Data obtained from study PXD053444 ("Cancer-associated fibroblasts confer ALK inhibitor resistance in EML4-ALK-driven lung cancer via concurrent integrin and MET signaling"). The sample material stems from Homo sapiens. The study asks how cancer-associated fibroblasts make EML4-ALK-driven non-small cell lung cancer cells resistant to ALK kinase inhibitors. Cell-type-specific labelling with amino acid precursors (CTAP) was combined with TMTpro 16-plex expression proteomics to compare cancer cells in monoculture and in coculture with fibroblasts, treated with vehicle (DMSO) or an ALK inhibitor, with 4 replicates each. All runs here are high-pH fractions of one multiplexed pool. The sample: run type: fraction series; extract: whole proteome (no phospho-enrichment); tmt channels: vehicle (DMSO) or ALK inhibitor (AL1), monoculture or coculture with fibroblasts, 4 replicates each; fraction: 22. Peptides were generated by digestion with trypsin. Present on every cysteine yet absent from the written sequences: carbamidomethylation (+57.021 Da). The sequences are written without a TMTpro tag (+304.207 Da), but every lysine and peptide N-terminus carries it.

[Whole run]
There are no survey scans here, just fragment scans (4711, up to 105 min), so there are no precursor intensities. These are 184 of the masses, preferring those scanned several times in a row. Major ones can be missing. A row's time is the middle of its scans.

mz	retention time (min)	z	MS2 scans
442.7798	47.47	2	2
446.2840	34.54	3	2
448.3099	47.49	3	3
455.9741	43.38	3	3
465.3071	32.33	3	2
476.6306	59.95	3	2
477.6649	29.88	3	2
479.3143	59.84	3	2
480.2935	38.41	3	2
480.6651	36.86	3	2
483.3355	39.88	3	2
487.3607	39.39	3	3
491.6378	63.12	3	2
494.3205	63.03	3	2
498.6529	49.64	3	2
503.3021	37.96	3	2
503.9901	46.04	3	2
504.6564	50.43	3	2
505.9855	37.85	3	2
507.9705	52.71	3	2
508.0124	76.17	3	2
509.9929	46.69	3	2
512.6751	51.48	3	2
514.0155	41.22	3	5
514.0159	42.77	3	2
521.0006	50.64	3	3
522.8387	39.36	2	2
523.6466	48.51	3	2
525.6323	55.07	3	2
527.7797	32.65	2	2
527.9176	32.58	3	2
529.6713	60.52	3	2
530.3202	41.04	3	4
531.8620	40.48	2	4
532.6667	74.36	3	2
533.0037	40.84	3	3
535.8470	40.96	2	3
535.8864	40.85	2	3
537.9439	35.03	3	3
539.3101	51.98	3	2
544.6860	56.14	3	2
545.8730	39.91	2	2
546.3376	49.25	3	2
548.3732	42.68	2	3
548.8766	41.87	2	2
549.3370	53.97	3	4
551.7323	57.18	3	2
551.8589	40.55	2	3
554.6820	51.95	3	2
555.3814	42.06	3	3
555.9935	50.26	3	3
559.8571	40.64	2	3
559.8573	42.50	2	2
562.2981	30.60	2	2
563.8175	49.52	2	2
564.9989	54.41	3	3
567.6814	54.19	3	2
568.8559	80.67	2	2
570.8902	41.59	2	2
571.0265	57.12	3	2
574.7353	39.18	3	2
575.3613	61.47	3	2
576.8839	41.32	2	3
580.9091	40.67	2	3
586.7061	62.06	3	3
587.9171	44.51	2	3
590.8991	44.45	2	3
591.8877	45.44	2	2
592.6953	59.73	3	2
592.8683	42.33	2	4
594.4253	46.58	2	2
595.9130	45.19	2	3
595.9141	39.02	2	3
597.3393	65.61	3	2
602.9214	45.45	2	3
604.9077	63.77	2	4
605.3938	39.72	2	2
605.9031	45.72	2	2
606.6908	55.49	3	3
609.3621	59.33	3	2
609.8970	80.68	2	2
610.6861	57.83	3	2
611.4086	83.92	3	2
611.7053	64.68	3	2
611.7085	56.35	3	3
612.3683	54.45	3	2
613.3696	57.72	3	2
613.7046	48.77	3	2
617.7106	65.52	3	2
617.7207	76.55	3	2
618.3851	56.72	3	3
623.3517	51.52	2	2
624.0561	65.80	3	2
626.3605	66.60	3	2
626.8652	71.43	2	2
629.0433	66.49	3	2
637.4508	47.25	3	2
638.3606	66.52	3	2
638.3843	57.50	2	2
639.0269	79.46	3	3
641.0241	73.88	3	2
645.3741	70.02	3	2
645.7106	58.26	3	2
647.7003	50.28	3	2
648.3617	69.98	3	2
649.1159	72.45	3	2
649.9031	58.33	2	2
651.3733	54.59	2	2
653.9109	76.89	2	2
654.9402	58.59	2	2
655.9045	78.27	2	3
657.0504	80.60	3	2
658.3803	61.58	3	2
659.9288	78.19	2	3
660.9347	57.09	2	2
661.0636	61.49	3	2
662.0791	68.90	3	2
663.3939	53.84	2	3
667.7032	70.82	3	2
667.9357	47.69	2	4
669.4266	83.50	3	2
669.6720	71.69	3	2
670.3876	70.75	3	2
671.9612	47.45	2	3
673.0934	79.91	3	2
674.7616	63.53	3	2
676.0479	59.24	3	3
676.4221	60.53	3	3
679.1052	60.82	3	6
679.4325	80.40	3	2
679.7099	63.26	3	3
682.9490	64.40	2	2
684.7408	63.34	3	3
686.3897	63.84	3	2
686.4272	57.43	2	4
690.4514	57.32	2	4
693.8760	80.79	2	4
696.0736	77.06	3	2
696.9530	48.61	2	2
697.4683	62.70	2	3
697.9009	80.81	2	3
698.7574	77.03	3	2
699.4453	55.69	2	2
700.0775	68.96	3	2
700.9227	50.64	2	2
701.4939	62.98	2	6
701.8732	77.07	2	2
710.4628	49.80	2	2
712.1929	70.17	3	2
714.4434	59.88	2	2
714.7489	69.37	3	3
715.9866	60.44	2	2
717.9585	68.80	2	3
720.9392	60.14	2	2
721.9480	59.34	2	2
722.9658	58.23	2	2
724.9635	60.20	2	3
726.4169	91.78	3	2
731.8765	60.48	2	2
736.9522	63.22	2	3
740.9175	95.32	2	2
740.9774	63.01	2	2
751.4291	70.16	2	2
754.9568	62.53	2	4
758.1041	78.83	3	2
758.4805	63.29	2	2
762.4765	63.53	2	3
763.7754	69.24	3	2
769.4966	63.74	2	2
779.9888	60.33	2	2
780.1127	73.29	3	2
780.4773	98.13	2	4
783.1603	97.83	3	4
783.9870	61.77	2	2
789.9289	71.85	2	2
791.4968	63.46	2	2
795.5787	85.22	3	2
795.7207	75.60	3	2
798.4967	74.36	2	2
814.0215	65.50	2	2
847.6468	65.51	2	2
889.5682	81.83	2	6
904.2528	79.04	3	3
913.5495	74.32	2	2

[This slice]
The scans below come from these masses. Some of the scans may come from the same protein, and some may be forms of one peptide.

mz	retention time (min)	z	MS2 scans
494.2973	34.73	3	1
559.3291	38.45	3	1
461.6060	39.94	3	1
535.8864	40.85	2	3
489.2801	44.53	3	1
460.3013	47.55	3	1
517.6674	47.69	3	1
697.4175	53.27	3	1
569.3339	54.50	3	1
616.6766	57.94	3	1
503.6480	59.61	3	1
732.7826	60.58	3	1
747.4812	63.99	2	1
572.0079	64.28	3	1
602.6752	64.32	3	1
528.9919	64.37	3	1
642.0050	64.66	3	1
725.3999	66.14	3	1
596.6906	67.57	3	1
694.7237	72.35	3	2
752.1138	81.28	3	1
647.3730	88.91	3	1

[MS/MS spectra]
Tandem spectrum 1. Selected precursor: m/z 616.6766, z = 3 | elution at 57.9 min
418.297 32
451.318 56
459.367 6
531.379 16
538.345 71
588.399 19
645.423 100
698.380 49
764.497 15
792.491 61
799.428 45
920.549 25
Possible sequences:
* LLGGFQETCSK (0.99)
Source protein: Guanine nucleotide-binding protein-like 3 (GNL3, Q9BVP2)
Identified fragments: {"y1": 451.318, "y2": 538.345, "y3": 698.380, "y4": 799.428, "b1": 418.297, "b2": 531.379, "b3": 588.399, "b4": 645.423, "b5": 792.491, "b6": 920.549, "a5": 764.497}

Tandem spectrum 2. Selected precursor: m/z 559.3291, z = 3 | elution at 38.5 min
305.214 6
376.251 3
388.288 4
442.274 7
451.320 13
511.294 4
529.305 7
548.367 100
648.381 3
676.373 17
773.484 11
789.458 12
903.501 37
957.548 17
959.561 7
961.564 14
Possible sequences:
* HSFINPQPK (0.99)
Source protein: eIF-2-alpha kinase GCN2 (EIF2AK4, Q9P2K8)
Identified fragments: {"y1": 451.320, "y2": 548.367, "y4": 773.484, "b1": 442.274, "b2": 529.305, "b3": 676.373, "b4": 789.458, "b5": 903.501, "b2-H2O": 511.294, "a3": 648.381, "cleaved tag": 305.214}

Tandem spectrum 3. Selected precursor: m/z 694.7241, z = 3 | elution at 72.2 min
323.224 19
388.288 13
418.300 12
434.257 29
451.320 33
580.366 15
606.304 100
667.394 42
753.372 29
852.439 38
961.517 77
Possible sequences:
* EGDFVLRFFSEK (0.99)
Source protein: Calpain-1 catalytic subunit (CAPN1, P07384)
Identified fragments: {"y1": 451.320, "y2": 580.366, "y3": 667.394, "b1": 434.257, "b3": 606.304, "b4": 753.372, "b5": 852.439}

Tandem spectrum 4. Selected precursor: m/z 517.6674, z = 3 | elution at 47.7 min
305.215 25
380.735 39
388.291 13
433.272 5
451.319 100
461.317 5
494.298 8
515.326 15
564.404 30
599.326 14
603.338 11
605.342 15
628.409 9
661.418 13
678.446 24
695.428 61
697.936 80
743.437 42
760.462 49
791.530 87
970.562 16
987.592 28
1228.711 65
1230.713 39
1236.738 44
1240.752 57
Possible sequences:
* RALDLNLK (0.99)
Source protein: Cytochrome b-c1 complex subunit 7 (UQCRB, P14927)
Identified fragments: {"y1": 451.319, "y2": 564.404, "y3": 678.446, "y4": 791.530, "b1": 461.317, "b4": 760.462, "b4 2+": 380.735, "b6": 987.592, "b6 2+": 494.298, "y3-NH3": 661.418, "b2-NH3": 515.326, "b3-NH3": 628.409, "b4-NH3": 743.437, "b6-NH3": 970.562, "cleaved tag": 305.215}

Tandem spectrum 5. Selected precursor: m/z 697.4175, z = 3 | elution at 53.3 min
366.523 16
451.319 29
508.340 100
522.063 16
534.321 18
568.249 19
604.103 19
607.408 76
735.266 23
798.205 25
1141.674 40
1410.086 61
Possible sequences:
* VRAWGPGLEGGVVGK (0.90)
Source protein: Filamin-A (FLNA, P21333)
Identified fragments: {"y1": 451.319, "y2": 508.340, "y3": 607.408, "b8": 1141.674}

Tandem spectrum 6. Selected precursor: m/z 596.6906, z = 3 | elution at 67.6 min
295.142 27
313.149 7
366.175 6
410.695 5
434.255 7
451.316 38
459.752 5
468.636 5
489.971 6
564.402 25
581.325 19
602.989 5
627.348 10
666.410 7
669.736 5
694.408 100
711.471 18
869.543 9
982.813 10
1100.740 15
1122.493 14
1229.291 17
Possible sequences:
* EFLPQSAFLK (0.99)
Source protein: Lysosomal acid lipase/cholesteryl ester hydrolase (LIPA, P38571)
Identified fragments: {"y1": 451.316, "y2": 564.402, "y3": 711.471, "y5": 869.543, "b1": 434.255, "b2": 581.325, "b3": 694.408, "a3": 666.410, "int. PQS-H2O": 295.142, "int. PQS": 313.149}

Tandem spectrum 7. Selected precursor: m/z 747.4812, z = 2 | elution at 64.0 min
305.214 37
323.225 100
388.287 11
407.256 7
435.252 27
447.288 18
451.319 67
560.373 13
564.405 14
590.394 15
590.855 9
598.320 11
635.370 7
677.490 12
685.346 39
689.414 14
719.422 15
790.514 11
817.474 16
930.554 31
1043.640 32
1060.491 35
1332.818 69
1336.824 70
Possible sequences:
* AALEQLLK (0.99)
Source protein: Symplekin (SYMPK, Q92797)
Identified fragments: {"y1": 451.319, "y2": 564.405, "y3": 677.490, "b2": 447.288, "b3": 560.373, "b4": 689.414, "b5": 817.474, "b6": 930.554, "b7": 1043.640, "cleaved tag": 305.214}

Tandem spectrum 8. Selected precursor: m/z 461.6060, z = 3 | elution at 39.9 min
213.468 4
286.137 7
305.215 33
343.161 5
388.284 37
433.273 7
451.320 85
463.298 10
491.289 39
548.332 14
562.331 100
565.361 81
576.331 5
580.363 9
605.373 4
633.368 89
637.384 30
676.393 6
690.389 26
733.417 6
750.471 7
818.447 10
Possible sequences:
* WAAGQNK (0.99)
Source protein: Endothelial differentiation-related factor 1 (EDF1, O60869)
Identified fragments: {"y1": 451.320, "y2": 565.361, "b1": 491.289, "b2": 562.331, "b3": 633.368, "b4": 690.389, "b5": 818.447, "y2-NH3": 548.332, "y3-NH3": 676.393, "y4-NH3": 733.417, "a1": 463.298, "a3": 605.373, "cleaved tag": 305.215}

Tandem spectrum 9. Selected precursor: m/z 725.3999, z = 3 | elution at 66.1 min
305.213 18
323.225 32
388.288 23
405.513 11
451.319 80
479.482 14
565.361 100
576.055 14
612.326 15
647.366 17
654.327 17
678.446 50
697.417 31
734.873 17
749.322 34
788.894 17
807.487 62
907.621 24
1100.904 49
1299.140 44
Possible sequences: no confident match

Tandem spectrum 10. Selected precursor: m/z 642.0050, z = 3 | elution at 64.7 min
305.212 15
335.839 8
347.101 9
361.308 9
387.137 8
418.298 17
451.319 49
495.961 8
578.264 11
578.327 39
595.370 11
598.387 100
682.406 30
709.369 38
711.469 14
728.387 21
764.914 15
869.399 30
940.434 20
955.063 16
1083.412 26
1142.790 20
Possible sequences:
* LCMCADGTLFK (0.99)
Source protein: Beta-sarcoglycan (SGCB, Q16585)
Identified fragments: {"y1": 451.319, "y2": 598.387, "y3": 711.469, "b1": 418.298, "b2": 578.327, "b3": 709.369, "b4": 869.399, "b5": 940.434, "int. CAD": 347.101, "cleaved tag": 305.212}

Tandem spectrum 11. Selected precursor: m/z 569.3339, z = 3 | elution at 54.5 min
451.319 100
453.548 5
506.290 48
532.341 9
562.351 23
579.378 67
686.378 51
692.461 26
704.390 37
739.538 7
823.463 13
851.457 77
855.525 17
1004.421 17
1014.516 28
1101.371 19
Possible sequences:
* SNPTFYLQK (0.90)
Source protein: Acyl-CoA dehydrogenase family member 11 (ACAD11, Q709F0)
Identified fragments: {"y1": 451.319, "y2": 579.378, "y3": 692.461, "y4": 855.525, "b2": 506.290, "b4": 704.390, "b5": 851.457, "b6": 1014.516, "y2-NH3": 562.351, "b4-H2O": 686.378, "a5": 823.463}

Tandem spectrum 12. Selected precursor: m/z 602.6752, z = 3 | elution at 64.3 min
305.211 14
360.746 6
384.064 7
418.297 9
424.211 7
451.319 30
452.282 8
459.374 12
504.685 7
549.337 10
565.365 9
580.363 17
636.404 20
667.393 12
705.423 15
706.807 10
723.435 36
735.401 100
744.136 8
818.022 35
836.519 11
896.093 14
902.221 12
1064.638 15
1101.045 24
Possible sequences:
* FLASLTDSSEK (0.99)
Source protein: Sacsin (SACS, Q9NZJ4)
Identified fragments: {"y1": 451.319, "y2": 580.363, "y3": 667.393, "b1": 452.282, "b2": 565.365, "b3": 636.404, "b4": 723.435, "b5": 836.519, "b4-H2O": 705.423, "cleaved tag": 305.211}

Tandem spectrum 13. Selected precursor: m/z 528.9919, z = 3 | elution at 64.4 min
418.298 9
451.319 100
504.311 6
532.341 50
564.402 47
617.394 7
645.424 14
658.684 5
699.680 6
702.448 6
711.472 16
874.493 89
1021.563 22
Possible sequences:
* LNLGGDFIK (0.99)
Source protein: Protein YIPF4 (YIPF4, Q9BSR8)
Identified fragments: {"y1": 451.319, "y2": 564.402, "y3": 711.472, "b1": 418.298, "b2": 532.341, "b3": 645.424, "b4": 702.448, "b6": 874.493, "b7": 1021.563}

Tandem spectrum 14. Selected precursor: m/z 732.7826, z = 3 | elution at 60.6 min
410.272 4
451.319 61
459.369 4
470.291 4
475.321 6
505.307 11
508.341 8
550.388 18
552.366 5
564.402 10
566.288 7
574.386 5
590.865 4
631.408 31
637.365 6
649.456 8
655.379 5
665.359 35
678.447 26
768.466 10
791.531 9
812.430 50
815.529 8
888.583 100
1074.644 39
Possible sequences:
* GIVGHVAALGEPLNIK (0.99)
Source protein: cGMP-specific 3',5'-cyclic phosphodiesterase (PDE5A, O76074)
Identified fragments: {"y1": 451.319, "y2": 564.402, "y3": 678.447, "y4": 791.531, "y5": 888.583, "y7": 1074.644, "b2": 475.321, "b3": 574.386, "b4": 631.408, "b5": 768.466, "b8 2+": 505.307}

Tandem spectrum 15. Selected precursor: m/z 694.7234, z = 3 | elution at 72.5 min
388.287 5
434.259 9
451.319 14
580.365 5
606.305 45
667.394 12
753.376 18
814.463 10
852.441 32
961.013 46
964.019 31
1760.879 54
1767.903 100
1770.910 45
The same precursor as scan 3 and at about the same time. Shared peaks include that scan's b1, b3, b4, b5, y1, y2 and y3.
Possible sequences:
* EGDFVLRFFSEK (0.99)
Source protein: Calpain-1 catalytic subunit (CAPN1, P07384)
Identified fragments: {"y1": 451.319, "y2": 580.365, "y3": 667.394, "y4": 814.463, "b1": 434.259, "b3": 606.305, "b4": 753.376, "b5": 852.441}

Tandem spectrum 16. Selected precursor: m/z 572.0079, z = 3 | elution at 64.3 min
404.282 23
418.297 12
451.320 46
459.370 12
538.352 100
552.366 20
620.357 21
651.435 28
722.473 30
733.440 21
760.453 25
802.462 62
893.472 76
Possible sequences:
* ISDLCVALSK (0.99)
Source protein: Ubiquitin carboxyl-terminal hydrolase 11 (USP11, P51784)
Identified fragments: {"y1": 451.320, "y2": 538.352, "y3": 651.435, "y4": 722.473, "b1": 418.297, "b3": 620.357, "b4": 733.440, "b5": 893.472}

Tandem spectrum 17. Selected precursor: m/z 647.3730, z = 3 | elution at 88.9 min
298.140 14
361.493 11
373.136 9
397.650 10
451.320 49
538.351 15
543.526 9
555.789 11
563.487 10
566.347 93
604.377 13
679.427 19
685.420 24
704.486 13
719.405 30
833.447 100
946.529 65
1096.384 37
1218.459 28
Possible sequences:
* WLDNILDSLDK (0.99)
Source protein: Protein furry homolog-like (FRYL, O94915)
Identified fragments: {"y1": 451.320, "y2": 566.347, "y3": 679.427, "b2": 604.377, "b3": 719.405, "b4": 833.447, "b5": 946.529}

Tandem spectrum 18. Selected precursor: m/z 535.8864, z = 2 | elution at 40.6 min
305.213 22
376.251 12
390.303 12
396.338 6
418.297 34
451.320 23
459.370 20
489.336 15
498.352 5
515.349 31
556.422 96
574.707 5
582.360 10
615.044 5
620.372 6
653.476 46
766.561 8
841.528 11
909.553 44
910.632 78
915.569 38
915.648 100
Possible sequences: no peptide assigned

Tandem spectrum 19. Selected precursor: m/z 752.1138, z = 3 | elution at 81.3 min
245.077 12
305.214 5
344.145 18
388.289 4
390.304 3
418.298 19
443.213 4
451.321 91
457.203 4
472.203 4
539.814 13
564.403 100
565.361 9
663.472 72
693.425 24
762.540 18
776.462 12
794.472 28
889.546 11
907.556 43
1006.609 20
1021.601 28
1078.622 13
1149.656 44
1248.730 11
Possible sequences:
* IFQTLNGAVDEVVLK (0.99)
Source protein: Procollagen-lysine,2-oxoglutarate 5-dioxygenase 2 (PLOD2, O00469)
Identified fragments: {"y1": 451.321, "y2": 564.403, "y3": 663.472, "y4": 762.540, "y6": 1006.609, "b1": 418.298, "b2": 565.361, "b3": 693.425, "b4": 794.472, "b5": 907.556, "b6": 1021.601, "b7": 1078.622, "b8": 1149.656, "b9": 1248.730, "b4-H2O": 776.462, "b5-H2O": 889.546, "a1": 390.304, "int. DE": 245.077, "int. VDE": 344.145, "int. VDEV": 443.213, "cleaved tag": 305.214}

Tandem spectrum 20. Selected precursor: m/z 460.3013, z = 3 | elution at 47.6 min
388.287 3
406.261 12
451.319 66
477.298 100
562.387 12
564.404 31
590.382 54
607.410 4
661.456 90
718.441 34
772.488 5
Possible sequences:
* TALQPLK (0.99)
Source protein: CD276 antigen (CD276, Q5ZPR3)
Identified fragments: {"y1": 451.319, "y2": 564.404, "y3": 661.456, "b1": 406.261, "b2": 477.298, "b3": 590.382, "b4": 718.441, "y4-NH3": 772.488, "a3": 562.387}

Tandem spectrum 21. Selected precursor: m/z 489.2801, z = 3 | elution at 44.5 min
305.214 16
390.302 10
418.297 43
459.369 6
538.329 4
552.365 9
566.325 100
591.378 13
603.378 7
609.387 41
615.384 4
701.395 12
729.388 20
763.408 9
Possible sequences:
* FNYQGTK (0.95)
Source protein: BOS complex subunit NCLN (NCLN, Q969V3)
Identified fragments: {"y2": 552.365, "y3": 609.387, "b2": 566.325, "b3": 729.388, "y3-H2O": 591.378, "a2": 538.329, "a3": 701.395, "cleaved tag": 305.214}

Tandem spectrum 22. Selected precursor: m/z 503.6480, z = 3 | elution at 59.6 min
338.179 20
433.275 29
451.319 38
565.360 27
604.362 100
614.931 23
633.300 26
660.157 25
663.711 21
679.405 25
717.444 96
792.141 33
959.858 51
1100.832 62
Possible sequences:
* ALDLLNNK (0.99)
Source protein: HEAT repeat-containing protein 1 (HEATR1, Q9H583)
Identified fragments: {"y1": 451.319, "y2": 565.360, "y3": 679.405, "b3": 604.362, "b4": 717.444}

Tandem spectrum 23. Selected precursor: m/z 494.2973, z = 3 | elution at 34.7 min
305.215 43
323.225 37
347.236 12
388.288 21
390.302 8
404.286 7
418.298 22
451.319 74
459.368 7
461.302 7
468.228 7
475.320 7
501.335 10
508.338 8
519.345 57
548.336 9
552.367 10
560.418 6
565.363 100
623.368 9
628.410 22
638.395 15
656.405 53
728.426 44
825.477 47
Possible sequences:
* LTHPYNK (0.95)
Source protein: DENN domain-containing protein 1A (DENND1A, Q8TEH3)
Identified fragments: {"y1": 451.319, "y2": 565.363, "y3": 728.426, "y4": 825.477, "b1": 418.298, "b2": 519.345, "b3": 656.405, "y2-NH3": 548.336, "b2-H2O": 501.335, "b3-H2O": 638.395, "a1": 390.302, "a3": 628.410, "cleaved tag": 305.215}

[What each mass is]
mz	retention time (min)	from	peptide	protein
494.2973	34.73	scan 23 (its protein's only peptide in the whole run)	LTHPYNK	DENND1A (rests on one peptide)
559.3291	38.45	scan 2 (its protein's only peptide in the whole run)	HSFINPQPK	EIF2AK4 (rests on one peptide)
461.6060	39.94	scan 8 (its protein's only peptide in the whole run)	WAAGQNK	EDF1 (rests on one peptide)
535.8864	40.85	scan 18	unlabelled	-
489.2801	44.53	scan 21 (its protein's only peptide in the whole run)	FNYQGTK	NCLN (rests on one peptide)
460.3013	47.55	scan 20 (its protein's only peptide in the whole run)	TALQPLK	CD276 (rests on one peptide)
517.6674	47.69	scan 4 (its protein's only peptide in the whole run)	RALDLNLK	UQCRB (rests on one peptide)
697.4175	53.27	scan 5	VRAWGPGLEGGVVGK	FLNA
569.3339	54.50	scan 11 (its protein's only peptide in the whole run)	SNPTFYLQK	ACAD11 (rests on one peptide)
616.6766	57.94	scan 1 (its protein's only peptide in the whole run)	LLGGFQETCSK	GNL3 (rests on one peptide)
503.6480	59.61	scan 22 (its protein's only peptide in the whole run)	ALDLLNNK	HEATR1 (rests on one peptide)
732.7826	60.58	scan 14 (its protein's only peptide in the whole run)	GIVGHVAALGEPLNIK	PDE5A (rests on one peptide)
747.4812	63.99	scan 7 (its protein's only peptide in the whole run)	AALEQLLK	SYMPK (rests on one peptide)
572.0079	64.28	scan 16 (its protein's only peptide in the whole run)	ISDLCVALSK	USP11 (rests on one peptide)
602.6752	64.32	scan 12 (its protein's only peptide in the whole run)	FLASLTDSSEK	SACS (rests on one peptide)
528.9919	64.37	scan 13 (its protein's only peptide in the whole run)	LNLGGDFIK	YIPF4 (rests on one peptide)
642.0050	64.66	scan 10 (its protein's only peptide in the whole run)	LCMCADGTLFK	SGCB (rests on one peptide)
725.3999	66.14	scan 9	unlabelled	-
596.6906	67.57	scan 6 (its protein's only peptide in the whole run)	EFLPQSAFLK	LIPA (rests on one peptide)
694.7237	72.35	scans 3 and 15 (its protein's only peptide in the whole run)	EGDFVLRFFSEK	CAPN1 (rests on one peptide)
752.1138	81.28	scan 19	IFQTLNGAVDEVVLK	PLOD2
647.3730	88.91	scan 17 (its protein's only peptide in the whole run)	WLDNILDSLDK	FRYL (rests on one peptide)